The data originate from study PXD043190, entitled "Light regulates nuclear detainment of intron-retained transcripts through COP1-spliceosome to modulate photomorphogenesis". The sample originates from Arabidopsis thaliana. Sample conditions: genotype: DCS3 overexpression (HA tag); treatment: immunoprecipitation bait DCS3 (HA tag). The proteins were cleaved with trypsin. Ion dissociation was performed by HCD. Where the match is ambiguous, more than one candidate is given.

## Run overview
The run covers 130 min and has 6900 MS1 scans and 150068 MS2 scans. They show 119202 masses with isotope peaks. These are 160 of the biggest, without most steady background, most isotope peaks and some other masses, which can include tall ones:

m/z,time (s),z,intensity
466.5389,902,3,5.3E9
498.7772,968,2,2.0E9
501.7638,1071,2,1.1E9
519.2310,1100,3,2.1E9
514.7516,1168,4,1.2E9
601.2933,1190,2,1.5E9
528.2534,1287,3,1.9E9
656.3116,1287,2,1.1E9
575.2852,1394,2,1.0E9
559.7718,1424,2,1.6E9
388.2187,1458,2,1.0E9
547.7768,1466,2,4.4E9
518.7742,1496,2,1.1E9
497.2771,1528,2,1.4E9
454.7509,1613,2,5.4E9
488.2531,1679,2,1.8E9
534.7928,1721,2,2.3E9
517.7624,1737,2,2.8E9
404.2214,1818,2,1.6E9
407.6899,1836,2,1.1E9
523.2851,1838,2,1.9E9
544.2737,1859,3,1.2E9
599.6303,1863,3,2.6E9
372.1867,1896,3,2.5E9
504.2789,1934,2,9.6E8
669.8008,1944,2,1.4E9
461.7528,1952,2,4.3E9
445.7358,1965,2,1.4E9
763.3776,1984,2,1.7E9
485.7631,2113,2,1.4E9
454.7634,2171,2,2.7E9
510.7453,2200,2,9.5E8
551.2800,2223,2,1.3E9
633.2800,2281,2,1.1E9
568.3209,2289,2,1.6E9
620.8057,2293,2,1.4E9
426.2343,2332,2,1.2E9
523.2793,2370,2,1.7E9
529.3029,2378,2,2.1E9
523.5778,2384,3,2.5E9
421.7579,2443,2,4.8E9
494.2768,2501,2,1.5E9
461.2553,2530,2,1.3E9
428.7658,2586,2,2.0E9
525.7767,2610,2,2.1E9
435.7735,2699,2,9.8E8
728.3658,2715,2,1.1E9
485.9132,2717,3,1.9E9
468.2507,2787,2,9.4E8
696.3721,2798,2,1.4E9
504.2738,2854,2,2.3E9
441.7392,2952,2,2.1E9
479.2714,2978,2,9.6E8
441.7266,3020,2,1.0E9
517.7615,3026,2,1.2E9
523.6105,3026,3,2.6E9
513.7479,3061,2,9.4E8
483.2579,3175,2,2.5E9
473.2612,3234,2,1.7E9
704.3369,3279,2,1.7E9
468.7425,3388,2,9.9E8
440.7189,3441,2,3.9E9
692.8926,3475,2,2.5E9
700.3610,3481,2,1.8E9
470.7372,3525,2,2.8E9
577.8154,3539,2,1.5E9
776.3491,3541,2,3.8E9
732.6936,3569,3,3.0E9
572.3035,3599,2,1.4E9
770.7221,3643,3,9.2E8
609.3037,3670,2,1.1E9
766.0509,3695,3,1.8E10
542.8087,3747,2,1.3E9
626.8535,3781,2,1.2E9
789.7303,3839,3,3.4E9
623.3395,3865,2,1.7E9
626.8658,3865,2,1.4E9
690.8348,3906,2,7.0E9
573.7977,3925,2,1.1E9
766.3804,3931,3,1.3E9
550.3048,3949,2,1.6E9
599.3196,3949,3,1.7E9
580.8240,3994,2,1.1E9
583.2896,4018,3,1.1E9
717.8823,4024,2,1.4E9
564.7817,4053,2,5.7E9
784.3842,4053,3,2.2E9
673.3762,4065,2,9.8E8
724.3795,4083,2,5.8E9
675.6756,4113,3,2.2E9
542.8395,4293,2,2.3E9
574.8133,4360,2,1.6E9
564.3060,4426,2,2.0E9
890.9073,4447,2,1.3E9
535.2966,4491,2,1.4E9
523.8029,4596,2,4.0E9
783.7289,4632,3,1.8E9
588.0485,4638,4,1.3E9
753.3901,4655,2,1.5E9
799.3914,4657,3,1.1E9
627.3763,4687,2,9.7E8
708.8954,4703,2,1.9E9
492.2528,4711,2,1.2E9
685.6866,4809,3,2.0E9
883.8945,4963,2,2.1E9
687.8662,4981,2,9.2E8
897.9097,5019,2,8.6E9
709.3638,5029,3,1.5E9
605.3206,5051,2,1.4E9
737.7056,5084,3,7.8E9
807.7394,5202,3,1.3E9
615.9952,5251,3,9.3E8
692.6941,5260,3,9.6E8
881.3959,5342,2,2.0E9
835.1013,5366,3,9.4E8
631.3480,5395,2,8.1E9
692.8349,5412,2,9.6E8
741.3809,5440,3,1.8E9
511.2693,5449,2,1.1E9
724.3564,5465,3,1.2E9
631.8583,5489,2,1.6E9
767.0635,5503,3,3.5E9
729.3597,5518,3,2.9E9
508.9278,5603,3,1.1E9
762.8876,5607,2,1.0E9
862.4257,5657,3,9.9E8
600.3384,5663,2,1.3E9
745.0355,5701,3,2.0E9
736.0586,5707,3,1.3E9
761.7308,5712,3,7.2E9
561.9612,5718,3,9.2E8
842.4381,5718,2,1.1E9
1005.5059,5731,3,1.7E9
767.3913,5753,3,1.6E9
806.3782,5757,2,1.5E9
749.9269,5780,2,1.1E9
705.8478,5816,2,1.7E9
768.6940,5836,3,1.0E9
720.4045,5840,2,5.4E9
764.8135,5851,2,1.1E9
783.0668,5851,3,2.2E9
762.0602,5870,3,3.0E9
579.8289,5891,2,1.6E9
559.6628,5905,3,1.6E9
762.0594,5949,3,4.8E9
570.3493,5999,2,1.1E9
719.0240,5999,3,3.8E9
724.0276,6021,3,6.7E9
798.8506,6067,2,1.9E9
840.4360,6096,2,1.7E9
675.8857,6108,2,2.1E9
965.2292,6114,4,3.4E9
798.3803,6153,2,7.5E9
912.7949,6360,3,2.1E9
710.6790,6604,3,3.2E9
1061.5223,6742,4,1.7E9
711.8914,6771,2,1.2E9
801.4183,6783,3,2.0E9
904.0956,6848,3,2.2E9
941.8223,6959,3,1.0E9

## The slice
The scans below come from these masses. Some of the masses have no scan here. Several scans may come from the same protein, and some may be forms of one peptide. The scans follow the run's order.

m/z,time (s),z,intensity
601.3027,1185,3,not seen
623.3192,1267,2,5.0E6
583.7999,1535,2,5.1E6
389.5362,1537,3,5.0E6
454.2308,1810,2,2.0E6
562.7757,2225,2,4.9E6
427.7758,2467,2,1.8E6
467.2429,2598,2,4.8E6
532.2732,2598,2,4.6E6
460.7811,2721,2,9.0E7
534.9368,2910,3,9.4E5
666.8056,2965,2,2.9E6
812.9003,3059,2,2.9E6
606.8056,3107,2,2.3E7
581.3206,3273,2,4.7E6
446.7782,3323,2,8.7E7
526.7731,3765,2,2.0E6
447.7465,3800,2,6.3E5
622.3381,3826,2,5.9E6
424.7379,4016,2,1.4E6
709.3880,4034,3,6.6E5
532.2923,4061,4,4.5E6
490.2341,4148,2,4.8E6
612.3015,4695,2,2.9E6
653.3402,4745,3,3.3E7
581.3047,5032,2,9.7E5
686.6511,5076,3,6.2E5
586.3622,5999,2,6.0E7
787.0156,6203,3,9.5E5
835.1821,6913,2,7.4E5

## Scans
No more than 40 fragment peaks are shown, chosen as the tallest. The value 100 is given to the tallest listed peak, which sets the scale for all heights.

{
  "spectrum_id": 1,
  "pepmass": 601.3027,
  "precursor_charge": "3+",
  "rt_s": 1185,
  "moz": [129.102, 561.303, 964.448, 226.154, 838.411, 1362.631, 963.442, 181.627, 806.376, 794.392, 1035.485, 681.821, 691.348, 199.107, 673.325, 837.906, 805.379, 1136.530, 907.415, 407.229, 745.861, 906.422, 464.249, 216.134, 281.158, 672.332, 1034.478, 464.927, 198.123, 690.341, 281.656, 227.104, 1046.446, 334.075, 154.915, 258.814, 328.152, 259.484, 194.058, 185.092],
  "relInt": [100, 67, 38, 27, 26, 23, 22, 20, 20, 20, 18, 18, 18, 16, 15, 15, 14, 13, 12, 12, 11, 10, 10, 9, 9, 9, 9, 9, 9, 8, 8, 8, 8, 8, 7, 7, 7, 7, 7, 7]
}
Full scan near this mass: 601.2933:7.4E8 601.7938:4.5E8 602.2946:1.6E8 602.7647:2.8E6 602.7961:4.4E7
Peptide: KSPKPETAGTDEPGPYK - near certain
Peaks accounted for:
| m/z | ion |
|---|---|
| 129.102 | y1-H2O+ |
| 561.303 | y5+ |
| 963.442 | y9+ |
| 199.107 | b2-NH3+ |
| 673.325 | y6-NH3+ |
| 805.379 | y7+ |
| 407.229 | y3+ |
| 906.422 | y8+ |
| 464.249 | y4+ |
| 216.134 | b2+ |
| 281.158 | y5++ |
| 672.332 | y6-H2O+ |
| 1034.478 | y10+ |
| 198.123 | b2-H2O+ |
| 690.341 | y6+ |
| 328.152 | PET internal |

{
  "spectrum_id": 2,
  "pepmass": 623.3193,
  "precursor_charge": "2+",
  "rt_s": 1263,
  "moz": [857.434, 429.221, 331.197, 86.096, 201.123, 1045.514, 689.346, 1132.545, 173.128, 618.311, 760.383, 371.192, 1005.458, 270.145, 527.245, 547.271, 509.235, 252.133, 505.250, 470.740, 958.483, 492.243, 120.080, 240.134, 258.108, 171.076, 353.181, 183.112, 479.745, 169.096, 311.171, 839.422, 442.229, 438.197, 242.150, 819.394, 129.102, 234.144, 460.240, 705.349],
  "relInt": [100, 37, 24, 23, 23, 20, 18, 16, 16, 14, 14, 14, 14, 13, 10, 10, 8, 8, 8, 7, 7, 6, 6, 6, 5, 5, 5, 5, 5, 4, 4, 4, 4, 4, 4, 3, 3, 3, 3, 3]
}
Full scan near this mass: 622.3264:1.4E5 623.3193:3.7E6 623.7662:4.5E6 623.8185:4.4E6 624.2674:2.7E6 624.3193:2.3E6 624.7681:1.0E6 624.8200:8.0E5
Peptide: ISSTPAAASEPSK - near certain
Peaks accounted for:
| m/z | ion |
|---|---|
| 857.434 | y9+ |
| 429.221 | y9++ |
| 331.197 | y3+ |
| 86.096 | imm(L/I) |
| 201.123 | b2+ |
| 1045.514 | y11+ |
| 689.346 | y7+ |
| 1132.545 | y12+ |
| 173.128 | a2+ |
| 618.311 | y6+ |
| 760.383 | y8+ |
| 371.192 | b4-H2O+ |
| 270.145 | b3-H2O+ |
| 527.245 | PAAASE internal |
| 547.271 | y5+ |
| 470.740 | y10-H2O++ |
| 958.483 | y10+ |
| 240.134 | PAA internal |
| 183.112 | b2-H2O+ |
| 479.745 | y10++ |
| 169.096 | PA internal |
| 311.171 | PAAA internal |
| 839.422 | y9-H2O+ |
| 442.229 | y4-H2O+ |
| 129.102 | y1-H2O+ |
| 234.144 | y2+ |
| 460.240 | y4+ |

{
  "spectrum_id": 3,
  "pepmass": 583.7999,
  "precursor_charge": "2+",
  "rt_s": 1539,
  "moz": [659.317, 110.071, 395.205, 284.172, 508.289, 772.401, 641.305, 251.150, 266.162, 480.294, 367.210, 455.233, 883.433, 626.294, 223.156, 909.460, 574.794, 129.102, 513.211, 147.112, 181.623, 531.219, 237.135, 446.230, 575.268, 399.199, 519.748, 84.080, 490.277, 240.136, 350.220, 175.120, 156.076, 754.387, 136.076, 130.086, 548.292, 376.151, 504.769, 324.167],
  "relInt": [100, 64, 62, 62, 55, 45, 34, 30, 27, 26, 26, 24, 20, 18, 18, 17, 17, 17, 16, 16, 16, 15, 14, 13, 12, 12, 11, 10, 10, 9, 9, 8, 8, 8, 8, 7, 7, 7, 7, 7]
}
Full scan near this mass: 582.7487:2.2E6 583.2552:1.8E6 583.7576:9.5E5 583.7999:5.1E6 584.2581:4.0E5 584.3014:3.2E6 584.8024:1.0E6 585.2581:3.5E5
Peptide: ASVHLPYDHK - near certain
Peaks accounted for:
| m/z | ion |
|---|---|
| 659.317 | y5+ |
| 110.071 | imm(H) |
| 395.205 | b4+ |
| 284.172 | y2+ |
| 508.289 | b5+ |
| 772.401 | y6+ |
| 641.305 | y5-H2O+ |
| 251.150 | HL internal |
| 266.162 | y2-H2O+ |
| 480.294 | a5+ |
| 367.210 | a4+ |
| 455.233 | y7++ |
| 883.433 | b8+ |
| 223.156 | HL-CO internal |
| 909.460 | y7+ |
| 574.794 | parent-H2O++ |
| 129.102 | y1-H2O+ |
| 513.211 | PYDH internal |
| 147.112 | y1+ |
| 237.135 | VH internal |
| 446.230 | y7-H2O++ |
| 399.199 | y3+ |
| 84.080 | imm(K-NH3) |
| 490.277 | b5-H2O+ |
| 240.136 | b3-H2O+ |
| 350.220 | VHL internal |
| 754.387 | y6-H2O+ |
| 136.076 | imm(Y) |
| 130.086 | y1-NH3+ |
| 376.151 | PYD internal |
| 504.769 | y8++ |
| 324.167 | SVH internal |

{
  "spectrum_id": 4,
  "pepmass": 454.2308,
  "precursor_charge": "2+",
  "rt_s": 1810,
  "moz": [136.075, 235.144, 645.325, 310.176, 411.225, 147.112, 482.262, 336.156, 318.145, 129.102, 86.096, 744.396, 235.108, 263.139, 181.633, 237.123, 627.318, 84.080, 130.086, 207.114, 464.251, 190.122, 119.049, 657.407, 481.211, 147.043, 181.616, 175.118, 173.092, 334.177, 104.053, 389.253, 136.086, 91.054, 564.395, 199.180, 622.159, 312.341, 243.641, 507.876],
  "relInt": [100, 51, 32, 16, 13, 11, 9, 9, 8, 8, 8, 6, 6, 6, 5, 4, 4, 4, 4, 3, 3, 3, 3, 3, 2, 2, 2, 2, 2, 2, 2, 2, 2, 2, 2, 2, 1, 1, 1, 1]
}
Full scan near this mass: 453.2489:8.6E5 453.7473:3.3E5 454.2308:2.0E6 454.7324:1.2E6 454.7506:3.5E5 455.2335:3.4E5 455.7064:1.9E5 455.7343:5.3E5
Peptide: YVYATYK - near certain
Peaks accounted for:
| m/z | ion |
|---|---|
| 136.075 | imm(Y) |
| 235.144 | a2+ |
| 645.325 | y5+ |
| 310.176 | y2+ |
| 411.225 | y3+ |
| 147.112 | y1+ |
| 482.262 | y4+ |
| 336.156 | YAT internal |
| 318.145 | YAT-H2O internal |
| 129.102 | y1-H2O+ |
| 744.396 | y6+ |
| 235.108 | YA internal |
| 263.139 | b2+ |
| 627.318 | y5-H2O+ |
| 84.080 | imm(K-NH3) |
| 130.086 | y1-NH3+ |
| 207.114 | YA-CO internal |
| 464.251 | y4-H2O+ |
| 173.092 | AT internal |
| 334.177 | VYA internal |

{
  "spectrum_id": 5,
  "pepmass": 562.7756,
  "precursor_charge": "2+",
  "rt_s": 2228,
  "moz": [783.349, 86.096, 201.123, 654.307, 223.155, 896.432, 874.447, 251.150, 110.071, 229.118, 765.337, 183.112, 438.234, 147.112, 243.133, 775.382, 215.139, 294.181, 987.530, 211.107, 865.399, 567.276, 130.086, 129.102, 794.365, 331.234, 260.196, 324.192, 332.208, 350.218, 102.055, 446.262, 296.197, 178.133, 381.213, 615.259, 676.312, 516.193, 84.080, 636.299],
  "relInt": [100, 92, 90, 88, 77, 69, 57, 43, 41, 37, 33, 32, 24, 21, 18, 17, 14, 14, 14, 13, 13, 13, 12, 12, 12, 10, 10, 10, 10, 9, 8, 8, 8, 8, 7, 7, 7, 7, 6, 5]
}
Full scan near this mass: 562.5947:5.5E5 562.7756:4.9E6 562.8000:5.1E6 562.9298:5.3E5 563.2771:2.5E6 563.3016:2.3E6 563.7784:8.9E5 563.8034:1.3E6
Peptide: EVIESEGSFK - near certain
Peaks accounted for:
| m/z | ion |
|---|---|
| 783.349 | y7+ |
| 86.096 | imm(L/I) |
| 201.123 | a2+ |
| 654.307 | y6+ |
| 896.432 | y8+ |
| 229.118 | b2+ |
| 765.337 | y7-H2O+ |
| 438.234 | y4+ |
| 147.112 | y1+ |
| 243.133 | IE internal |
| 215.139 | IE-CO internal |
| 294.181 | y2+ |
| 211.107 | b2-H2O+ |
| 567.276 | y5+ |
| 130.086 | y1-NH3+ |
| 129.102 | y1-H2O+ |
| 324.192 | b3-H2O+ |
| 102.055 | a1+ |
| 381.213 | y3+ |
| 84.080 | imm(K-NH3) |
| 636.299 | y6-H2O+ |
Apparently also in the isolation window: HIVVDDDALK, charge 2, m/z 562.80; its peaks: b2+ 251.150, y2+ 260.196, y3+ 331.234, b3+ 350.218, y4+ 446.262, y6+ 676.312, y7+ 775.382, b7+ 794.365, b8+ 865.399, y8+ 874.447, y9+ 987.530

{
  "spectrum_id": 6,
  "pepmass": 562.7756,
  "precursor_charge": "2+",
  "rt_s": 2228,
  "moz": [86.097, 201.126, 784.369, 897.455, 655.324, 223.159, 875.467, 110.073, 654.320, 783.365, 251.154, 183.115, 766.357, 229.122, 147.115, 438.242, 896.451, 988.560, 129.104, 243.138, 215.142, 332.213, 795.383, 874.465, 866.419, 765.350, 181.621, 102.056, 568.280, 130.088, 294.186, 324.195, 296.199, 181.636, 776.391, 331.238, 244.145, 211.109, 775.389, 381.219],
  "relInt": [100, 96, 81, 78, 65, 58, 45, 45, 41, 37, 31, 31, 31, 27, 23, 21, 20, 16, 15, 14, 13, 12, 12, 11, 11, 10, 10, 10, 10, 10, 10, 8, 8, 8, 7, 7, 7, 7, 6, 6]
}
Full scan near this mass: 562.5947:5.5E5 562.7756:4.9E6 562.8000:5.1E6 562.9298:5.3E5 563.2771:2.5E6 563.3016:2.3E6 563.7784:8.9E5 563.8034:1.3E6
Same precursor as scan 5 and at about the same time. Shared peaks include scan 5's b2+, y1+, y2+, y3+, y4+, y6+, y7+ and y8+.
Peptide: EVIESEGSFK - near certain
Peaks accounted for:
| m/z | ion |
|---|---|
| 86.097 | imm(L/I) |
| 201.126 | a2+ |
| 654.320 | y6+ |
| 783.365 | y7+ |
| 229.122 | b2+ |
| 147.115 | y1+ |
| 438.242 | y4+ |
| 896.451 | y8+ |
| 129.104 | y1-H2O+ |
| 243.138 | IE internal |
| 215.142 | IE-CO internal |
| 765.350 | y7-H2O+ |
| 102.056 | a1+ |
| 130.088 | y1-NH3+ |
| 294.186 | y2+ |
| 324.195 | b3-H2O+ |
| 211.109 | b2-H2O+ |
| 381.219 | y3+ |

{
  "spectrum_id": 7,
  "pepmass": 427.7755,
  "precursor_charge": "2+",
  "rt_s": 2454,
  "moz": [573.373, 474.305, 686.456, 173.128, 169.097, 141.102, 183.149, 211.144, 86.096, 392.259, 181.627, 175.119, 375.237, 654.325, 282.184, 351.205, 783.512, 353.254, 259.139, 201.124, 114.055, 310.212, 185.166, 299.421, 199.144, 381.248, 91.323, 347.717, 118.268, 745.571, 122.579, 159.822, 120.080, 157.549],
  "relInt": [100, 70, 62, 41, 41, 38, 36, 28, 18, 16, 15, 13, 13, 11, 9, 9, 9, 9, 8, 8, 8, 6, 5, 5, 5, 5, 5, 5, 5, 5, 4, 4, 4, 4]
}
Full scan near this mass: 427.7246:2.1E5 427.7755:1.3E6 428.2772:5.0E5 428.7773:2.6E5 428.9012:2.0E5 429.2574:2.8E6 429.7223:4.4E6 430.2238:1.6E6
Peptide: APLVVVTR - near certain
Peaks accounted for:
| m/z | ion |
|---|---|
| 573.373 | y5+ |
| 474.305 | y4+ |
| 686.456 | y6+ |
| 173.128 | VT-CO internal |
| 169.097 | b2+ |
| 141.102 | a2+ |
| 183.149 | PL-CO internal |
| 211.144 | PL internal |
| 86.096 | imm(L/I) |
| 392.259 | y7++ |
| 175.119 | y1+ |
| 375.237 | y3+ |
| 282.184 | b3+ |
| 783.512 | y7+ |
| 353.254 | a4+ |
| 259.139 | y2-NH3+ |
| 201.124 | VT internal |
| 310.212 | PLV internal |
| 199.144 | VV internal |
| 381.248 | b4+ |

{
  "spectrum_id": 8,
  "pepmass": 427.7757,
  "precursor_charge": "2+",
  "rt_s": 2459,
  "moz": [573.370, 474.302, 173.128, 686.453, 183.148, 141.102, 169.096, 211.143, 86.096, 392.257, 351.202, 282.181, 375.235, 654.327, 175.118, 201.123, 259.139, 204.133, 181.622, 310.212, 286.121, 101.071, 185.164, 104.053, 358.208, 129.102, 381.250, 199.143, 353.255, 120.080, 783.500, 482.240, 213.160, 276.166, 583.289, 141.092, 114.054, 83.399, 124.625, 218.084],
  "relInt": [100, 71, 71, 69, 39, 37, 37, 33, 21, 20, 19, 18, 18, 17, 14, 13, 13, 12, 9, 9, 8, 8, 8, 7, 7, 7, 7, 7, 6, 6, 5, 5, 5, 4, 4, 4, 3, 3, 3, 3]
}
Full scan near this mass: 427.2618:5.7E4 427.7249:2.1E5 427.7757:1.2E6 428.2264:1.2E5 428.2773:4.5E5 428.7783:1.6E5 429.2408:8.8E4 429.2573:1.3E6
Same precursor as scan 7 and at about the same time. Shared peaks include scan 7's b4+, y1+, y3+, y4+, y5+, y6+, y7+ and y7++.
Peptide: APLVVVTR - near certain
Peaks accounted for:
| m/z | ion |
|---|---|
| 573.370 | y5+ |
| 474.302 | y4+ |
| 173.128 | VT-CO internal |
| 686.453 | y6+ |
| 183.148 | PL-CO internal |
| 141.102 | a2+ |
| 169.096 | b2+ |
| 211.143 | PL internal |
| 86.096 | imm(L/I) |
| 392.257 | y7++ |
| 282.181 | b3+ |
| 375.235 | y3+ |
| 175.118 | y1+ |
| 201.123 | VT internal |
| 259.139 | y2-NH3+ |
| 310.212 | PLV internal |
| 185.164 | LV-CO internal |
| 358.208 | y3-NH3+ |
| 381.250 | b4+ |
| 199.143 | VV internal |
| 353.255 | a4+ |
| 783.500 | y7+ |
| 213.160 | LV internal |
| 276.166 | y2+ |

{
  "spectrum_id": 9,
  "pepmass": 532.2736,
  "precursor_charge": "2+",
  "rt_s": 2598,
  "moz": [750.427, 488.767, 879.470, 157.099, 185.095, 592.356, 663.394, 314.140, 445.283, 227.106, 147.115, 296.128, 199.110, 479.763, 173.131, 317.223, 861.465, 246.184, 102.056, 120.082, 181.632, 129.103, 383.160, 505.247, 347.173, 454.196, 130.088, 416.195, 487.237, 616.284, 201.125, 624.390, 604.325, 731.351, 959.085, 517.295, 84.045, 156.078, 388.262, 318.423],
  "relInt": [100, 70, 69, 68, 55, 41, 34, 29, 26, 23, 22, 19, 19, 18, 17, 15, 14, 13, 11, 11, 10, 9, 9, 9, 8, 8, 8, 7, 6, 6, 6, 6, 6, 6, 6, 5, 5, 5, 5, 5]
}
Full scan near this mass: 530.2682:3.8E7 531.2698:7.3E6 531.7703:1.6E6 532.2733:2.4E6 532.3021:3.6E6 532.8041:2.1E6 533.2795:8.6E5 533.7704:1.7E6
Peptide: SPESAFGAAVK - near certain
Peaks accounted for:
| m/z | ion |
|---|---|
| 750.427 | y8+ |
| 488.767 | y10++ |
| 879.470 | y9+ |
| 157.099 | a2+ |
| 185.095 | b2+ |
| 592.356 | y6+ |
| 663.394 | y7+ |
| 314.140 | b3+ |
| 445.283 | y5+ |
| 227.106 | PE internal |
| 147.115 | y1+ |
| 296.128 | b3-H2O+ |
| 199.110 | PE-CO internal |
| 479.763 | y10-H2O++ |
| 317.223 | y3+ |
| 861.465 | y9-H2O+ |
| 246.184 | y2+ |
| 102.056 | imm(E) |
| 120.082 | imm(F) |
| 129.103 | y1-H2O+ |
| 383.160 | b4-H2O+ |
| 454.196 | b5-H2O+ |
| 130.088 | y1-NH3+ |
| 84.045 | imm(E-H2O) |
| 388.262 | y4+ |

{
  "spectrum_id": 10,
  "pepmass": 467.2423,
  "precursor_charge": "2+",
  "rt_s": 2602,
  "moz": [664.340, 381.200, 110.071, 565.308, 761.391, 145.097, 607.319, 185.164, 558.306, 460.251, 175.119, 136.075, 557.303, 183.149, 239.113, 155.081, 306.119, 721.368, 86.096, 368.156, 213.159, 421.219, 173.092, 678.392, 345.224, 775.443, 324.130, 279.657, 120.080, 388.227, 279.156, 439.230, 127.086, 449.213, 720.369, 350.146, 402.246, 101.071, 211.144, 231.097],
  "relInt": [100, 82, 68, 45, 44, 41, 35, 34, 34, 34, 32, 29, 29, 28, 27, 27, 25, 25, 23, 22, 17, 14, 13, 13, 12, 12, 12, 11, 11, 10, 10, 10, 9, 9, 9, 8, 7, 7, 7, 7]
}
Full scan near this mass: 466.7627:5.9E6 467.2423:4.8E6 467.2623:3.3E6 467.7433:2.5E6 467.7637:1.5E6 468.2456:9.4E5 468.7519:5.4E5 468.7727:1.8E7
Peptide: TAPGFGLDR - near certain
Peaks accounted for:
| m/z | ion |
|---|---|
| 664.340 | y6+ |
| 381.200 | y7++ |
| 761.391 | y7+ |
| 145.097 | a2+ |
| 607.319 | y5+ |
| 460.251 | y4+ |
| 175.119 | y1+ |
| 155.081 | b2-H2O+ |
| 86.096 | imm(L/I) |
| 173.092 | b2+ |
| 120.080 | imm(F) |

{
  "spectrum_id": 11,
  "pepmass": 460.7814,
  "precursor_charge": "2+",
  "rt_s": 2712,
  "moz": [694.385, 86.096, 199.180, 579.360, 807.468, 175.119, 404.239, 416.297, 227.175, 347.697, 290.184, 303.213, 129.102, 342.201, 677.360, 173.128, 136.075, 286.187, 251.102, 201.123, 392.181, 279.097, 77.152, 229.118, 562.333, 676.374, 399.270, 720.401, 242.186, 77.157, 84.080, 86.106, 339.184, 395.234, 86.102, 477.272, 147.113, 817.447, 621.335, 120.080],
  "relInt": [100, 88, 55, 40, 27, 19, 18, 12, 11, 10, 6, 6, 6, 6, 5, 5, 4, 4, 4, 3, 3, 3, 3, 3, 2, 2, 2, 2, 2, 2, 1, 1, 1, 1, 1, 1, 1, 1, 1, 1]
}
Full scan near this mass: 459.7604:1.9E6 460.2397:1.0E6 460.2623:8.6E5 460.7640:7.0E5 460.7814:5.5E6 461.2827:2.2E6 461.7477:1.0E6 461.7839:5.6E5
Peptide: IIDYIKR - near certain
Peaks accounted for:
| m/z | ion |
|---|---|
| 694.385 | y5+ |
| 86.096 | imm(L/I) |
| 199.180 | a2+ |
| 579.360 | y4+ |
| 807.468 | y6+ |
| 175.119 | y1+ |
| 404.239 | y6++ |
| 416.297 | y3+ |
| 227.175 | b2+ |
| 347.697 | y5++ |
| 290.184 | y4++ |
| 303.213 | y2+ |
| 342.201 | b3+ |
| 677.360 | y5-NH3+ |
| 136.075 | imm(Y) |
| 286.187 | y2-NH3+ |
| 251.102 | DY-CO internal |
| 201.123 | ID-CO internal |
| 392.181 | IDY internal |
| 279.097 | DY internal |
| 229.118 | ID internal |
| 562.333 | y4-NH3+ |
| 676.374 | y5-H2O+ |
| 399.270 | y3-NH3+ |
| 242.186 | IK internal |
| 84.080 | imm(K-NH3) |
| 339.184 | y5-NH3++ |
| 395.234 | y6-H2O++ |

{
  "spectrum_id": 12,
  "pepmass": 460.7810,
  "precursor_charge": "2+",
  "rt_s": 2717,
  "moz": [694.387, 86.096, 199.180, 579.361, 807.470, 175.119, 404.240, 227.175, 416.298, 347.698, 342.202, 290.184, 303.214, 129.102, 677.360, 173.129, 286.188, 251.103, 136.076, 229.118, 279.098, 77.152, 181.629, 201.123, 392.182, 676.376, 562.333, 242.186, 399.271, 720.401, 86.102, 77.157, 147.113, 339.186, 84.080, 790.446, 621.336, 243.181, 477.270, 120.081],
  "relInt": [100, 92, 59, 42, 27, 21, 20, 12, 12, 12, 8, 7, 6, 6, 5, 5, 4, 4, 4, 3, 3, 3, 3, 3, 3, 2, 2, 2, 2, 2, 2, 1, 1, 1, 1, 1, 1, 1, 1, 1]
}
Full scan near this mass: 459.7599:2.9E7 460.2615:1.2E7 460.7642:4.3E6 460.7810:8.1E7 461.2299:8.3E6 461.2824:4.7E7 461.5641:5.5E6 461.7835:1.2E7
Same precursor as scan 11 and at about the same time. Recurring here: scan 11's y2+, y3+, y4+, y4++, y5+, y5++, y6+ and y6++.
Peptide: IIDYIKR - near certain
Peaks accounted for:
| m/z | ion |
|---|---|
| 694.387 | y5+ |
| 86.096 | imm(L/I) |
| 199.180 | a2+ |
| 579.361 | y4+ |
| 807.470 | y6+ |
| 175.119 | y1+ |
| 404.240 | y6++ |
| 227.175 | b2+ |
| 416.298 | y3+ |
| 347.698 | y5++ |
| 342.202 | b3+ |
| 290.184 | y4++ |
| 303.214 | y2+ |
| 677.360 | y5-NH3+ |
| 286.188 | y2-NH3+ |
| 251.103 | DY-CO internal |
| 136.076 | imm(Y) |
| 229.118 | ID internal |
| 279.098 | DY internal |
| 201.123 | ID-CO internal |
| 392.182 | IDY internal |
| 676.376 | y5-H2O+ |
| 562.333 | y4-NH3+ |
| 242.186 | IK internal |
| 399.271 | y3-NH3+ |
| 339.186 | y5-NH3++ |
| 84.080 | imm(K-NH3) |
| 790.446 | y6-NH3+ |

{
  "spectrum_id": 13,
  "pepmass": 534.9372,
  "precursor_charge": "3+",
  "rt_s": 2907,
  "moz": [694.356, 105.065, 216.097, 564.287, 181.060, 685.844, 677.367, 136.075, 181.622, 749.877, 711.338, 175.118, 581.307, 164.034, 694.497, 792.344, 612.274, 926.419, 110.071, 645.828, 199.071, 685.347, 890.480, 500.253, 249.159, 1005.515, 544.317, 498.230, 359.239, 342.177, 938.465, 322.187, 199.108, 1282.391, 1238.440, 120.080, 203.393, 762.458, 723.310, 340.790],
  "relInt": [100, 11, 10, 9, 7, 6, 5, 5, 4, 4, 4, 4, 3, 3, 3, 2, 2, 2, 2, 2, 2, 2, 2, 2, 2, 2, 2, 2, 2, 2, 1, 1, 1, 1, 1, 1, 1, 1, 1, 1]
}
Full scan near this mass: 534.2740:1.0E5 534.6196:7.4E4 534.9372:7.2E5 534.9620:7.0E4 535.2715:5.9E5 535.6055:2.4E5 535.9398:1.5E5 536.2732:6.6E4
Peptide: SQPERDNVLNQFR - near certain
Peaks accounted for:
| m/z | ion |
|---|---|
| 694.356 | y11++ |
| 216.097 | b2+ |
| 564.287 | y4+ |
| 685.844 | y11-NH3++ |
| 677.367 | y5+ |
| 749.877 | y12-NH3++ |
| 711.338 | PERDNV internal |
| 175.118 | y1+ |
| 581.307 | y9++ |
| 612.274 | PERDN internal |
| 645.828 | y10++ |
| 199.071 | b2-NH3+ |
| 685.347 | y11-H2O++ |
| 890.480 | y7+ |
| 1005.515 | y8+ |
| 498.230 | PERD internal |
| 322.187 | y2+ |
| 120.080 | imm(F) |

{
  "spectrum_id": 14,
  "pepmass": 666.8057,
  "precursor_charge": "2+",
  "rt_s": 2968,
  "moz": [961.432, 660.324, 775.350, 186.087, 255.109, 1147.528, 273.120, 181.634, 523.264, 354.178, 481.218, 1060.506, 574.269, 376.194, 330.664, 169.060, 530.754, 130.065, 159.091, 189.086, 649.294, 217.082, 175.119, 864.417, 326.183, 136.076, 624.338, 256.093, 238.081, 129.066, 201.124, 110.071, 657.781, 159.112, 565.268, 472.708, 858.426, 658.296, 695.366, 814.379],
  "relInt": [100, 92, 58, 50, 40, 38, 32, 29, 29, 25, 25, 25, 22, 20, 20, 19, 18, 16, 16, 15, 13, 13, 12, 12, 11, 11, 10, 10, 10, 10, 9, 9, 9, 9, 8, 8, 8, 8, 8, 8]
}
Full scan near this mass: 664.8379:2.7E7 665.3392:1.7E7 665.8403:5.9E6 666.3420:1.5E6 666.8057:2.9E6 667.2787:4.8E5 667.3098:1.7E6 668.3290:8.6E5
Peptide: GQSVWDHFSNR - near certain
Peaks accounted for:
| m/z | ion |
|---|---|
| 961.432 | y7+ |
| 660.324 | y5+ |
| 775.350 | y6+ |
| 186.087 | b2+ |
| 255.109 | b3-H2O+ |
| 1147.528 | y9+ |
| 273.120 | b3+ |
| 523.264 | y4+ |
| 354.178 | b4-H2O+ |
| 481.218 | y7++ |
| 1060.506 | y8+ |
| 574.269 | y9++ |
| 376.194 | y3+ |
| 330.664 | y5++ |
| 169.060 | b2-NH3+ |
| 530.754 | y8++ |
| 159.091 | imm(W) |
| 175.119 | y1+ |
| 256.093 | b3-NH3+ |
| 110.071 | imm(H) |
| 565.268 | y9-H2O++ |
| 472.708 | y7-NH3++ |
| 658.296 | parent-NH3++ |

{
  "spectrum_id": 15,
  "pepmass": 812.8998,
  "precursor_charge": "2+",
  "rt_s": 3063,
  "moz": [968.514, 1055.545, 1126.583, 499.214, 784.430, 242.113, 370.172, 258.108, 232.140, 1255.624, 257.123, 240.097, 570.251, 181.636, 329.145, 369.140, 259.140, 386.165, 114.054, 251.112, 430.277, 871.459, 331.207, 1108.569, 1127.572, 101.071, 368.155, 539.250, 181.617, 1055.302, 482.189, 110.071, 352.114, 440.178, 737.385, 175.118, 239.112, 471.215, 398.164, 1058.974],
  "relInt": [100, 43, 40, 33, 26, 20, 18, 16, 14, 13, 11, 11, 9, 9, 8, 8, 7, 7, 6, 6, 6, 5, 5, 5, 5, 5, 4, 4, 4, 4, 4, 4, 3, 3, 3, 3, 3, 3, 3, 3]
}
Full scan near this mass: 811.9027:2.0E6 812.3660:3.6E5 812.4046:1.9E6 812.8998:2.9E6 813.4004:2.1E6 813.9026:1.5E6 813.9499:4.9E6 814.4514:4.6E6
Peptide: [+42.0106]-AQQEASPSPGAEVVGR - near certain
Peaks accounted for:
| m/z | ion |
|---|---|
| 968.514 | y10+ |
| 1055.545 | y11+ |
| 1126.583 | y12+ |
| 499.214 | b4+ |
| 784.430 | y8+ |
| 242.113 | b2+ |
| 370.172 | b3+ |
| 258.108 | QE internal |
| 232.140 | y2+ |
| 1255.624 | y13+ |
| 257.123 | QQ internal |
| 240.097 | QE-H2O internal |
| 570.251 | b5+ |
| 329.145 | QEA internal |
| 386.165 | QQE internal |
| 114.054 | b1+ |
| 430.277 | y4+ |
| 871.459 | y9+ |
| 331.207 | y3+ |
| 1108.569 | y12-H2O+ |
| 101.071 | imm(Q) |
| 368.155 | QQE-H2O internal |
| 482.189 | b4-NH3+ |
| 175.118 | y1+ |
| 471.215 | a4+ |

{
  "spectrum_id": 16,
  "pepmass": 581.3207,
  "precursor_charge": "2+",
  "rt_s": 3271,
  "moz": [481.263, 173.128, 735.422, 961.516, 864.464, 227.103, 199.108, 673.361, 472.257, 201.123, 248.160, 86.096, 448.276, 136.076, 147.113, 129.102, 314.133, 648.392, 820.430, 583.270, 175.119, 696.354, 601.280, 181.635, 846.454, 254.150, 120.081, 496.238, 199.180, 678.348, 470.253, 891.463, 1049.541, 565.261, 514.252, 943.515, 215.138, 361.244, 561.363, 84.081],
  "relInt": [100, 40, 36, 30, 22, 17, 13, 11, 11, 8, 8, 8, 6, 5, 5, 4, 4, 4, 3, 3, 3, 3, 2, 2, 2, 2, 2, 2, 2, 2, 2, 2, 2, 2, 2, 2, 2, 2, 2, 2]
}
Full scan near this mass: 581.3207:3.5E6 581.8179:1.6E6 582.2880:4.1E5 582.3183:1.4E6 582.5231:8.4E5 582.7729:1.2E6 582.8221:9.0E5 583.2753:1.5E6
Peptide: SLPESSLSITK - near certain
Peaks accounted for:
| m/z | ion |
|---|---|
| 481.263 | y9++ |
| 173.128 | a2+ |
| 735.422 | y7+ |
| 961.516 | y9+ |
| 864.464 | y8+ |
| 227.103 | PE internal |
| 199.108 | PE-CO internal |
| 472.257 | y9-H2O++ |
| 201.123 | b2+ |
| 248.160 | y2+ |
| 86.096 | imm(L/I) |
| 448.276 | y4+ |
| 147.113 | y1+ |
| 129.102 | y1-H2O+ |
| 314.133 | PES internal |
| 648.392 | y6+ |
| 583.270 | b6-H2O+ |
| 696.354 | b7-H2O+ |
| 601.280 | b6+ |
| 846.454 | y8-H2O+ |
| 496.238 | b5-H2O+ |
| 514.252 | b5+ |
| 943.515 | y9-H2O+ |
| 215.138 | IT internal |
| 361.244 | y3+ |
| 561.363 | y5+ |
| 84.081 | imm(K-NH3) |

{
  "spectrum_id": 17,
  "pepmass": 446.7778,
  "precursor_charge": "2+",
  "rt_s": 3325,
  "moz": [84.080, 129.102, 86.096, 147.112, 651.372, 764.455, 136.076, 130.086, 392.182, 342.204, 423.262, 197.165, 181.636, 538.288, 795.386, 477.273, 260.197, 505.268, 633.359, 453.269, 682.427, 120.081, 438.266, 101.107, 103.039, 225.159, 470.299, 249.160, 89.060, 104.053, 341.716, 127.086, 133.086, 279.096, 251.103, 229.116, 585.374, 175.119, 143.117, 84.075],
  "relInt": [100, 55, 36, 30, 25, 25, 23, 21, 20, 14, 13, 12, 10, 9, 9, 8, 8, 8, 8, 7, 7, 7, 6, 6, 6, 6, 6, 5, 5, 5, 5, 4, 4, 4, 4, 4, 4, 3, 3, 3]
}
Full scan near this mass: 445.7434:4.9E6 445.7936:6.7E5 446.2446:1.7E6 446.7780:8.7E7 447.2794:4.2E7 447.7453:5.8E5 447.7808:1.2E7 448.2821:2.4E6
Peptide: KIIDYIK - toss-up; KIIDYLK - toss-up; KLLDIYK - long shot
Peaks accounted for, assuming the first:
| m/z | ion |
|---|---|
| 84.080 | imm(K-NH3) |
| 129.102 | y1-H2O+ |
| 86.096 | imm(L/I) |
| 147.112 | y1+ |
| 651.372 | y5+ |
| 764.455 | y6+ |
| 136.076 | imm(Y) |
| 130.086 | y1-NH3+ |
| 392.182 | IDY internal |
| 342.204 | IID internal |
| 423.262 | y3+ |
| 538.288 | y4+ |
| 260.197 | y2+ |
| 505.268 | IIDY internal |
| 633.359 | b5+ |
| 453.269 | b4-NH3+ |
| 438.266 | parent-NH3++ |
| 101.107 | a1+ |
| 225.159 | b2-NH3+ |
| 470.299 | b4+ |
| 279.096 | DY internal |
| 251.103 | DY-CO internal |
| 229.116 | ID internal |

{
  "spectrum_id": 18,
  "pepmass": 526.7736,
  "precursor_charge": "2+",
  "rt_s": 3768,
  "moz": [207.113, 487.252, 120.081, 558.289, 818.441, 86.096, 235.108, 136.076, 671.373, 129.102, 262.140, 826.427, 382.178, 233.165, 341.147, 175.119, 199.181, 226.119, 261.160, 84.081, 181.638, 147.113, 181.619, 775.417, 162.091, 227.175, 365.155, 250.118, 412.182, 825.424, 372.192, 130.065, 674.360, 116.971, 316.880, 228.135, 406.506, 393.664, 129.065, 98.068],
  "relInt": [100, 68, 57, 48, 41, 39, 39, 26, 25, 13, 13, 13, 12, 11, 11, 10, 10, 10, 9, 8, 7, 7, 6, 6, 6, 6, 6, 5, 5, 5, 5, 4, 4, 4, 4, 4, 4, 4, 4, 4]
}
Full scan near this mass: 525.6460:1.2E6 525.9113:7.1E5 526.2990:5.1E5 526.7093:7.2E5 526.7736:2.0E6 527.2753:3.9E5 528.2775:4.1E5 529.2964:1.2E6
Peptide: SFFLAPQDK - near certain
Peaks accounted for:
| m/z | ion |
|---|---|
| 207.113 | a2+ |
| 487.252 | y4+ |
| 120.081 | imm(F) |
| 558.289 | y5+ |
| 818.441 | y7+ |
| 86.096 | imm(L/I) |
| 235.108 | b2+ |
| 671.373 | y6+ |
| 129.102 | y1-H2O+ |
| 262.140 | y2+ |
| 382.178 | b3+ |
| 233.165 | FL-CO internal |
| 341.147 | PQD internal |
| 226.119 | PQ internal |
| 261.160 | FL internal |
| 84.081 | imm(K-NH3) |
| 147.113 | y1+ |
| 412.182 | APQD internal |
| 372.192 | y3-H2O+ |

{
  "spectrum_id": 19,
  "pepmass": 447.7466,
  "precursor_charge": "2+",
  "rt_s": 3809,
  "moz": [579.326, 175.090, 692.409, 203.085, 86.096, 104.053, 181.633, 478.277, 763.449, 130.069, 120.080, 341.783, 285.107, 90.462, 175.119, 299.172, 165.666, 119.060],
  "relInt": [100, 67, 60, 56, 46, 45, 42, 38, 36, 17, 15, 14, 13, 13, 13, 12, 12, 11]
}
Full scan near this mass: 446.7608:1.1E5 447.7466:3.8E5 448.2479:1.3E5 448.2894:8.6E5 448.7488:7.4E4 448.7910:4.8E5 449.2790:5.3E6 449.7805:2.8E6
Peptide: MALTFVGR - near certain
Peaks accounted for:
| m/z | ion |
|---|---|
| 579.326 | y5+ |
| 175.090 | a2+ |
| 692.409 | y6+ |
| 203.085 | b2+ |
| 86.096 | imm(L/I) |
| 104.053 | imm(M) |
| 478.277 | y4+ |
| 763.449 | y7+ |
| 120.080 | imm(F) |
| 175.119 | y1+ |

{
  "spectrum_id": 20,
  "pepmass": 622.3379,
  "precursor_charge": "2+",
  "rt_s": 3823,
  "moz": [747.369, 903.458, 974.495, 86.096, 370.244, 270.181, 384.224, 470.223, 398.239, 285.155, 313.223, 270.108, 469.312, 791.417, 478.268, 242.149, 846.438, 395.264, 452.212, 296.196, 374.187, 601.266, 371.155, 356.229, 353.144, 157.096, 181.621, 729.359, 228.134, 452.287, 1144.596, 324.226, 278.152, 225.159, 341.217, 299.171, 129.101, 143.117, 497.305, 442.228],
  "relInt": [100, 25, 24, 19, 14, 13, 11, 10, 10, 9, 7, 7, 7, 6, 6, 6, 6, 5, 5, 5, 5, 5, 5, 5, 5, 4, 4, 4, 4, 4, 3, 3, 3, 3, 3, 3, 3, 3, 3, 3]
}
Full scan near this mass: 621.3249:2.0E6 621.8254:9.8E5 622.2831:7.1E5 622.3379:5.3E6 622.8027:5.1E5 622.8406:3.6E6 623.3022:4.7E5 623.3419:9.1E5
Peptide: VGIAGVPGDTVMK - near certain
Peaks accounted for:
| m/z | ion |
|---|---|
| 747.369 | y7+ |
| 903.458 | y9+ |
| 974.495 | y10+ |
| 86.096 | imm(L/I) |
| 370.244 | a5+ |
| 270.181 | b3+ |
| 470.223 | PGDTV internal |
| 398.239 | b5+ |
| 313.223 | a4+ |
| 270.108 | PGD internal |
| 469.312 | a6+ |
| 478.268 | y4+ |
| 242.149 | GIA internal |
| 846.438 | y8+ |
| 374.187 | y7++ |
| 601.266 | PGDTVM internal |
| 371.155 | PGDT internal |
| 157.096 | b2+ |
| 729.359 | y7-H2O+ |
| 228.134 | AGV internal |
| 1144.596 | y12+ |
| 278.152 | y2+ |
| 341.217 | b4+ |
| 299.171 | GIAG internal |
| 129.101 | a2+ |
| 497.305 | b6+ |

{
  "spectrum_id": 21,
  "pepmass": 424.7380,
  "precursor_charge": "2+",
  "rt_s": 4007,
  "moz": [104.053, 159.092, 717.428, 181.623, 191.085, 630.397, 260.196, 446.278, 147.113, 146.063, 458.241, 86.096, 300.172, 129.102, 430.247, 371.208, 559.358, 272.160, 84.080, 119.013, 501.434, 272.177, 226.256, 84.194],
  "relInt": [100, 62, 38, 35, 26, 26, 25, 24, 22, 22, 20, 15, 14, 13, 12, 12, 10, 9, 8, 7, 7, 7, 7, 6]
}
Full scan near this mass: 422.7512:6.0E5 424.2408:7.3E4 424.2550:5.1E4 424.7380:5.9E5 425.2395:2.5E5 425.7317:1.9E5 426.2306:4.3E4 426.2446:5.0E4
Peptide: MSALWLK - near certain
Peaks accounted for:
| m/z | ion |
|---|---|
| 104.053 | imm(M) |
| 159.092 | imm(W) |
| 717.428 | y6+ |
| 191.085 | a2+ |
| 630.397 | y5+ |
| 260.196 | y2+ |
| 446.278 | y3+ |
| 147.113 | y1+ |
| 458.241 | SALW internal |
| 86.096 | imm(L/I) |
| 300.172 | LW internal |
| 129.102 | y1-H2O+ |
| 371.208 | ALW internal |
| 559.358 | y4+ |
| 272.160 | SAL internal |
| 84.080 | imm(K-NH3) |
| 272.177 | LW-CO internal |

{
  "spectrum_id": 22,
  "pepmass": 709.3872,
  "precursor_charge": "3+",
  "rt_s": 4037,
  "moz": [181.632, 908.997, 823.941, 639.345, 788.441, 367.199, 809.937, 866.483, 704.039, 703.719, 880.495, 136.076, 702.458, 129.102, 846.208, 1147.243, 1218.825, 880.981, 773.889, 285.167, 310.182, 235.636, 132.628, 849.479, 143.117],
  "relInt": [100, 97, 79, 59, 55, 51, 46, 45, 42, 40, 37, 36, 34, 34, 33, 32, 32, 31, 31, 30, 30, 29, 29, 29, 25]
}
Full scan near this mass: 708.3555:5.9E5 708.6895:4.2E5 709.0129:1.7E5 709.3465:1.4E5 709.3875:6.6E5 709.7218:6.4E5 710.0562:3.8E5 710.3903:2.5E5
Peptide: QRPYPPGRPIDVAQAIGYK - very likely
Peaks accounted for:
| m/z | ion |
|---|---|
| 908.997 | b17++ |
| 823.941 | b15++ |
| 639.345 | b11++ |
| 367.199 | y3+ |
| 703.719 | parent-NH3+++ |
| 880.495 | b16++ |
| 136.076 | imm(Y) |
| 129.102 | y1-H2O+ |
| 285.167 | b2+ |
| 310.182 | y2+ |
| 849.479 | y8+ |

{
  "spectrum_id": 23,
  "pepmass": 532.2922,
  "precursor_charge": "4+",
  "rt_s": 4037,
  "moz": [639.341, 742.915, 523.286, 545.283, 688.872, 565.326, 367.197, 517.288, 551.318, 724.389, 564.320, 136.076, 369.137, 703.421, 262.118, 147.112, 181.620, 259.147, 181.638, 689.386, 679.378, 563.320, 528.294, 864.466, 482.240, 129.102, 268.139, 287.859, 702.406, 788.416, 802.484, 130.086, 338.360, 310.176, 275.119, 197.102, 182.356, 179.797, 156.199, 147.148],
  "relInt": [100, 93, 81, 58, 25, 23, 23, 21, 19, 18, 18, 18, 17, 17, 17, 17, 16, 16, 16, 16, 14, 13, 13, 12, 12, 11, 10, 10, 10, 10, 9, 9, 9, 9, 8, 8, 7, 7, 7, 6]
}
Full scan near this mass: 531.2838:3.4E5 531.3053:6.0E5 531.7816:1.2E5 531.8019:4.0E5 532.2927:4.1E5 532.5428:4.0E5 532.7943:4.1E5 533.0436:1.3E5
Same neutral mass as scan 22, at another charge and at about the same time. Recurring here: that scan's b11++, y2+ and y3+.
Peptide: QRPYPPGRPIDVAQAIGYK - near certain
Peaks accounted for:
| m/z | ion |
|---|---|
| 639.341 | b11++ |
| 742.915 | y14++ |
| 545.283 | b4+ |
| 688.872 | b12++ |
| 367.197 | y3+ |
| 517.288 | a4+ |
| 551.318 | y5+ |
| 724.389 | b13++ |
| 136.076 | imm(Y) |
| 147.112 | y1+ |
| 679.378 | y6+ |
| 864.466 | y16-NH3++ |
| 129.102 | y1-H2O+ |
| 268.139 | b2-NH3+ |
| 788.416 | b14++ |
| 130.086 | y1-NH3+ |
| 310.176 | y2+ |

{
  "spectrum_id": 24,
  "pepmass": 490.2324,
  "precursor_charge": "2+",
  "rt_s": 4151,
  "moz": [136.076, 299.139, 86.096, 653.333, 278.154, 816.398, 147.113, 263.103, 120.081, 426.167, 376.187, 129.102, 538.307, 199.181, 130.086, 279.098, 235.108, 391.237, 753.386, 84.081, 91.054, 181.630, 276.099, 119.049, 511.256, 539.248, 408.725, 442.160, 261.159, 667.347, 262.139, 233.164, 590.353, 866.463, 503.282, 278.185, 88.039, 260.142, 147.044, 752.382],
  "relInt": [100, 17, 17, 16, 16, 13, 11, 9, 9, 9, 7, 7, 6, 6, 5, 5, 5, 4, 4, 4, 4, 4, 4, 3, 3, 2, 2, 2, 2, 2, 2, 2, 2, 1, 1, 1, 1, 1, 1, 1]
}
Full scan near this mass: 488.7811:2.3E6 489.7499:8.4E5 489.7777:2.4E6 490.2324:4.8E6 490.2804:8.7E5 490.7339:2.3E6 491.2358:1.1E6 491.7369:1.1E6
Peptide: YYDFIMK - near certain
Peaks accounted for:
| m/z | ion |
|---|---|
| 136.076 | imm(Y) |
| 299.139 | a2+ |
| 86.096 | imm(L/I) |
| 653.333 | y5+ |
| 278.154 | y2+ |
| 816.398 | y6+ |
| 147.113 | y1+ |
| 263.103 | DF internal |
| 120.081 | imm(F) |
| 426.167 | YDF internal |
| 376.187 | DFI internal |
| 129.102 | y1-H2O+ |
| 538.307 | y4+ |
| 130.086 | y1-NH3+ |
| 279.098 | YD internal |
| 235.108 | DF-CO internal |
| 391.237 | y3+ |
| 84.081 | imm(K-NH3) |
| 539.248 | YDFI internal |
| 442.160 | b3+ |
| 261.159 | FI internal |
| 233.164 | FI-CO internal |
| 88.039 | imm(D) |
| 260.142 | y2-H2O+ |

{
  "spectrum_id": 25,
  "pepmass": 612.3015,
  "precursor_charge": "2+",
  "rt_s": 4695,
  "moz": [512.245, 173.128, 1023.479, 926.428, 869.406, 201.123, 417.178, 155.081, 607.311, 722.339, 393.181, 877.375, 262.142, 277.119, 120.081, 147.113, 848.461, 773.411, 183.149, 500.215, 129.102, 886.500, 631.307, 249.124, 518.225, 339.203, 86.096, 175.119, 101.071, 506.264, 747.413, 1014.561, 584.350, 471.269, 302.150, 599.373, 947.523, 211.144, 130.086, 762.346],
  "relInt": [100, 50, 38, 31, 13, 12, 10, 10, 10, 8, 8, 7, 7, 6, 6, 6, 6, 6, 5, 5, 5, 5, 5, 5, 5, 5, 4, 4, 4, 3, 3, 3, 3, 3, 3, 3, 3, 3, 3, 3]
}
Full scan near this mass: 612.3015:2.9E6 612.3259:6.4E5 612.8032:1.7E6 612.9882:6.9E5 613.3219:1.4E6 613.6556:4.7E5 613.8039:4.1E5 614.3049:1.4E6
Peptide: TVPGFDTIMDK - near certain
Peaks accounted for:
| m/z | ion |
|---|---|
| 512.245 | y9++ |
| 173.128 | a2+ |
| 1023.479 | y9+ |
| 926.428 | y8+ |
| 869.406 | y7+ |
| 201.123 | b2+ |
| 417.178 | PGFD internal |
| 155.081 | PG internal |
| 607.311 | y5+ |
| 722.339 | y6+ |
| 393.181 | y3+ |
| 262.142 | y2+ |
| 120.081 | imm(F) |
| 147.113 | y1+ |
| 129.102 | y1-H2O+ |
| 631.307 | PGFDTI internal |
| 518.225 | PGFDT internal |
| 86.096 | imm(L/I) |
| 506.264 | y4+ |
| 302.150 | PGF internal |
| 130.086 | y1-NH3+ |

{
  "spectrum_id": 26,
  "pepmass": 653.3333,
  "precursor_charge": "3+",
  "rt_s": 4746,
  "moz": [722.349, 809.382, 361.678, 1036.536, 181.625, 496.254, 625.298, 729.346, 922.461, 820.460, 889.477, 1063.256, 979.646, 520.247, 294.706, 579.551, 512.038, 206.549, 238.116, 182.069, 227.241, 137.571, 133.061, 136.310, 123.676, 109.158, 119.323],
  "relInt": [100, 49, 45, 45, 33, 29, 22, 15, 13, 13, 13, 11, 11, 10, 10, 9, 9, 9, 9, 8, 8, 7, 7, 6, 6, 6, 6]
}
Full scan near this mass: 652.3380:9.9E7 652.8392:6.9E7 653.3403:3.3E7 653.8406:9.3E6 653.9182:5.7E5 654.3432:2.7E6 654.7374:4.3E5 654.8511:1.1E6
Peptide: VPLPSSAPASELSPEAYSR - very likely
Peaks accounted for:
| m/z | ion |
|---|---|
| 722.349 | y6+ |
| 809.382 | y7+ |
| 361.678 | y6++ |
| 1036.536 | b11+ |
| 496.254 | y4+ |
| 625.298 | y5+ |
| 922.461 | y8+ |
| 820.460 | b9+ |
| 889.477 | b10-H2O+ |

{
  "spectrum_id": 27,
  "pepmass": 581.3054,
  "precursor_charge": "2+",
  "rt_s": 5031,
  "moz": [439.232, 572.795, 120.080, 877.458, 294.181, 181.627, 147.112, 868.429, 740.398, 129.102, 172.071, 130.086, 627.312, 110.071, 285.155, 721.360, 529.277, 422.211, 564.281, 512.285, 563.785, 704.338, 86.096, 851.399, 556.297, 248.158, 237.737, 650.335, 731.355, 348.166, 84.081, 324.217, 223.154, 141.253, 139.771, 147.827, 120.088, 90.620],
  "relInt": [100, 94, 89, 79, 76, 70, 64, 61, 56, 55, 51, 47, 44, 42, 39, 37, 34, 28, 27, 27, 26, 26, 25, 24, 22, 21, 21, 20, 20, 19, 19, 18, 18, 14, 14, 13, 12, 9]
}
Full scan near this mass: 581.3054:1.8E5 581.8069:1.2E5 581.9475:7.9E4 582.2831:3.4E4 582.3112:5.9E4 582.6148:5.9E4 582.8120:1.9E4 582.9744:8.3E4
Peptide: NGLHLDAFFK - near certain
Peaks accounted for:
| m/z | ion |
|---|---|
| 439.232 | y7++ |
| 572.795 | parent-NH3++ |
| 120.080 | imm(F) |
| 877.458 | y7+ |
| 294.181 | y2+ |
| 147.112 | y1+ |
| 868.429 | b8+ |
| 740.398 | y6+ |
| 129.102 | y1-H2O+ |
| 172.071 | b2+ |
| 130.086 | y1-NH3+ |
| 627.312 | y5+ |
| 110.071 | imm(H) |
| 285.155 | b3+ |
| 721.360 | b7+ |
| 422.211 | b4+ |
| 512.285 | y4+ |
| 704.338 | b7-NH3+ |
| 86.096 | imm(L/I) |
| 851.399 | b8-NH3+ |
| 84.081 | imm(K-NH3) |

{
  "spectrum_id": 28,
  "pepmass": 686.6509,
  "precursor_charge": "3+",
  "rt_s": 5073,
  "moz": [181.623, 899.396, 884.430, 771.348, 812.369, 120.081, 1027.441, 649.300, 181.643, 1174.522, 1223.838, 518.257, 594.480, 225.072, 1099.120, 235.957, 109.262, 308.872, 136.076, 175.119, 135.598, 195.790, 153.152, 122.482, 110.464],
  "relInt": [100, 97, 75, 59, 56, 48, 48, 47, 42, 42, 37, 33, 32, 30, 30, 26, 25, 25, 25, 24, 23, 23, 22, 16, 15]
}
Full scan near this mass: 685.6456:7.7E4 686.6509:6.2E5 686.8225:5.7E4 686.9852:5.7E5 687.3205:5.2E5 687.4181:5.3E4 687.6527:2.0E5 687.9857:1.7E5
Peptide: KGDPAGNMLFQSYMVEDR - very likely
Peaks accounted for:
| m/z | ion |
|---|---|
| 899.396 | y7+ |
| 884.430 | b9+ |
| 771.348 | b8+ |
| 812.369 | y6+ |
| 120.081 | imm(F) |
| 649.300 | y5+ |
| 1174.522 | y9+ |
| 518.257 | y4+ |
| 136.076 | imm(Y) |
| 175.119 | y1+ |

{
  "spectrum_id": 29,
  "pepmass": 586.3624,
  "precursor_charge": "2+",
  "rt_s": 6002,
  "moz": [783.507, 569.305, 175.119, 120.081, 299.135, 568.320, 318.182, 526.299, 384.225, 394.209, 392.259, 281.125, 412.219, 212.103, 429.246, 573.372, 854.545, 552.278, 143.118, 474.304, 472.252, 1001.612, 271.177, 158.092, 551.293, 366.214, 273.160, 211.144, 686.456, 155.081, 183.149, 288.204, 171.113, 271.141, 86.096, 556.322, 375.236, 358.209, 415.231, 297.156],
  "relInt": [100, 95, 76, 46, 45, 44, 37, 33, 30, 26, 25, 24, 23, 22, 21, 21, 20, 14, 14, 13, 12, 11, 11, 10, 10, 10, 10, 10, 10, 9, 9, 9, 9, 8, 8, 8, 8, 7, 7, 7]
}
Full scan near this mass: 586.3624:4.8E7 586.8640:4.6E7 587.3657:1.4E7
Against scan 8, the neutral mass is about 317.17 Da heavier. Recurring here: scan 8's y1+, y3+, y4+, y5+, y6+, y7+ and y7++.
Peptide: GLFAPLVVVTR - near certain
Peaks accounted for:
| m/z | ion |
|---|---|
| 783.507 | y7+ |
| 175.119 | y1+ |
| 120.081 | imm(F) |
| 318.182 | b3+ |
| 392.259 | y7++ |
| 429.246 | LFAP internal |
| 573.372 | y5+ |
| 854.545 | y8+ |
| 143.118 | a2+ |
| 474.304 | y4+ |
| 1001.612 | y9+ |
| 158.092 | y1-NH3+ |
| 211.144 | PL internal |
| 686.456 | y6+ |
| 183.149 | PL-CO internal |
| 171.113 | b2+ |
| 86.096 | imm(L/I) |
| 375.236 | y3+ |
| 358.209 | y3-NH3+ |

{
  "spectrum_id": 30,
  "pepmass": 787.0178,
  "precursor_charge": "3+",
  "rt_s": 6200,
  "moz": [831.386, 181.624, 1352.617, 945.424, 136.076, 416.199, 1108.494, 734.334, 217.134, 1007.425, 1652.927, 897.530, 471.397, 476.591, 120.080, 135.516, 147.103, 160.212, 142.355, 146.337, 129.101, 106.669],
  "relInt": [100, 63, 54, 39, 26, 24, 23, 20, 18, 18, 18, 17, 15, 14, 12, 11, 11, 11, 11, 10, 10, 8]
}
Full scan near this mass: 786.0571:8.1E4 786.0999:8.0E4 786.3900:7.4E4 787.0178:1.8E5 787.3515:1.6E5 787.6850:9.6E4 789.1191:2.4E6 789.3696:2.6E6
Peptide: ESDVDSFNLPFYNPDESEVR - very likely
Peaks accounted for:
| m/z | ion |
|---|---|
| 831.386 | y7+ |
| 1352.617 | y11+ |
| 945.424 | y8+ |
| 136.076 | imm(Y) |
| 416.199 | y7++ |
| 1108.494 | y9+ |
| 734.334 | y6+ |
| 120.080 | imm(F) |

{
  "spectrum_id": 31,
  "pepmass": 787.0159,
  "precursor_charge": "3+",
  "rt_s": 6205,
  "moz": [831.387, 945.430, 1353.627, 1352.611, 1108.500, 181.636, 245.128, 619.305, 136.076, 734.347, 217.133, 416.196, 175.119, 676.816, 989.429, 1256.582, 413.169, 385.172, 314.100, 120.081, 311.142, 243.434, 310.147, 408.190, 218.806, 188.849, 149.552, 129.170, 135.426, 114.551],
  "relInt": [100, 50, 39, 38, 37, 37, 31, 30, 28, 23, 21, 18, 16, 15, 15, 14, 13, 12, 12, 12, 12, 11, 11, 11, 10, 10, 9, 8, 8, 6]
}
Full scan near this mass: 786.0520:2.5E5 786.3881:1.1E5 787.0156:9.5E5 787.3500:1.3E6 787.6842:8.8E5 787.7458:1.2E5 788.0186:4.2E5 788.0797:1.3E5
Same precursor as scan 30 and at about the same time. Recurring here: that scan's y7+, y7++, y8+, y9+ and y11+.
Peptide: ESDVDSFNLPFYNPDESEVR - very likely
Peaks accounted for:
| m/z | ion |
|---|---|
| 831.387 | y7+ |
| 945.430 | y8+ |
| 1352.611 | y11+ |
| 1108.500 | y9+ |
| 245.128 | PF internal |
| 619.305 | y5+ |
| 136.076 | imm(Y) |
| 217.133 | PF-CO internal |
| 416.196 | y7++ |
| 175.119 | y1+ |
| 676.816 | y11++ |
| 989.429 | b9-H2O+ |
| 413.169 | b4-H2O+ |
| 314.100 | b3-H2O+ |
| 120.081 | imm(F) |
| 311.142 | FY internal |
| 408.190 | PFY internal |

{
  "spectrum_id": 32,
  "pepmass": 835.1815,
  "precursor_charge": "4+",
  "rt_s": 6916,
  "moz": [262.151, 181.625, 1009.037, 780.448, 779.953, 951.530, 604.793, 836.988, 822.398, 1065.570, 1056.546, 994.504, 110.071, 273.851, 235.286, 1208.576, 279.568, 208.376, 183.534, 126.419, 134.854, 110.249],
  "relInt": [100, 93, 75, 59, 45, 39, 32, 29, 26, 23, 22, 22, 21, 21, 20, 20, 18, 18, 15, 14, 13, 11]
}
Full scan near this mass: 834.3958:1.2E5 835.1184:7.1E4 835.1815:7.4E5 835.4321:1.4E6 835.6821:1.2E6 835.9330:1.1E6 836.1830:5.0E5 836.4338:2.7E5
Peptide: unknown

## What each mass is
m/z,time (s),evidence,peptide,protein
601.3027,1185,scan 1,KSPKPETAGTDEPGPYK,TIC56
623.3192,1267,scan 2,ISSTPAAASEPSK,FIP1
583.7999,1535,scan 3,ASVHLPYDHK,At2g21160
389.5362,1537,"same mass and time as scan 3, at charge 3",ASVHLPYDHK,At2g21160
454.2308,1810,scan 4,YVYATYK,ATAB2
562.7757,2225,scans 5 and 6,EVIESEGSFK,hypothetical protein (A0A7G2FGQ0)
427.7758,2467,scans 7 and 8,APLVVVTR,PGR5
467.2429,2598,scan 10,TAPGFGLDR,GYF domain-containing protein (F4I983)
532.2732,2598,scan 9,SPESAFGAAVK,SEC24B
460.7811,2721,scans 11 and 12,IIDYIKR,MTPA2
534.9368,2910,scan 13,SQPERDNVLNQFR,RH14
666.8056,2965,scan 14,GQSVWDHFSNR,BGLU26
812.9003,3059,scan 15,[+42.0106]-AQQEASPSPGAEVVGR,NTF2
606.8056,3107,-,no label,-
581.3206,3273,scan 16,SLPESSLSITK,ATAB2
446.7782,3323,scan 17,KIIDYIK (I or L uncertain),MTPA2
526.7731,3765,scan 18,SFFLAPQDK,NTF2
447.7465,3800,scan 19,MALTFVGR,hypothetical protein (A0A7G2FGQ0)
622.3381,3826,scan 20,VGIAGVPGDTVMK,PLC2
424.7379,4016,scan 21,MSALWLK,BGLU26
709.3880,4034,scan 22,QRPYPPGRPIDVAQAIGYK,TIC56
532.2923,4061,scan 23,QRPYPPGRPIDVAQAIGYK,TIC56
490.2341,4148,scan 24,YYDFIMK,TIC56
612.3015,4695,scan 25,TVPGFDTIMDK,TIC56
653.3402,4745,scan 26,VPLPSSAPASELSPEAYSR,RH14
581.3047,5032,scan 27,NGLHLDAFFK,PLC2 (or a close relative)
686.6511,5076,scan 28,KGDPAGNMLFQSYMVEDR,SEC24B
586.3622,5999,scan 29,GLFAPLVVVTR,PGR5
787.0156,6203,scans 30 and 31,ESDVDSFNLPFYNPDESEVR,hypothetical protein (A0A7G2FGQ0)
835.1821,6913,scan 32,no label,-

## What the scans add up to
- Scans 1, 22, 23, 24 and 25: 4 peptides of Protein TIC 56, chloroplastic (TIC56, Q7Y1W1). These scans cover residues 52-68, 205-223, 229-235 and 466-476 of its 527 residues.
- Scans 4 and 16: 2 peptides of Protein TAB2 homolog, chloroplastic (ATAB2, Q9SFB3). These scans cover residues 50-60 and 318-324 of its 374 residues.
- Scans 5, 6, 19, 30 and 31: 3 peptides of hypothetical protein (AT9943_LOCUS20708, A0A7G2FGQ0). These scans cover residues 206-213 and 245-274 of its 368 residues.
- Scans 7, 8 and 29: 2 peptides of Protein PROTON GRADIENT REGULATION 5, chloroplastic (PGR5, Q9SL05). These scans cover residues 68-78 of its 133 residues.
- Scans 9 and 28: 2 peptides of Protein transport protein SEC24 B (SEC24B, Q9M291). These scans cover residues 615-625 and 1056-1073 of its 1096 residues.
- Scans 11, 12 and 17: 2 peptides of Metal tolerance protein A2 (MTPA2, Q9LXS1). These scans cover residues 372-379 of its 393 residues.
- Scans 13 and 26: 2 peptides of DEAD-box ATP-dependent RNA helicase 14 (RH14, Q8H136). These scans cover residues 124-142 and 437-449 of its 619 residues.
- Scans 14 and 21: 2 peptides of Beta-glucosidase 26, peroxisomal (BGLU26, O64883). These scans cover residues 44-54 and 483-489 of its 560 residues.
- Scans 15 and 18: 2 peptides of Nuclear transport factor 2 (NTF2, Q9FME2). These scans cover residues 2-17 and 112-120 of its 460 residues.
- Scans 20 and 27: 2 peptides of Phosphoinositide phospholipase C 2 (PLC2, Q39033). These scans cover residues 77-86 and 485-497 of its 581 residues. 1 of the peptides could also come from a close relative.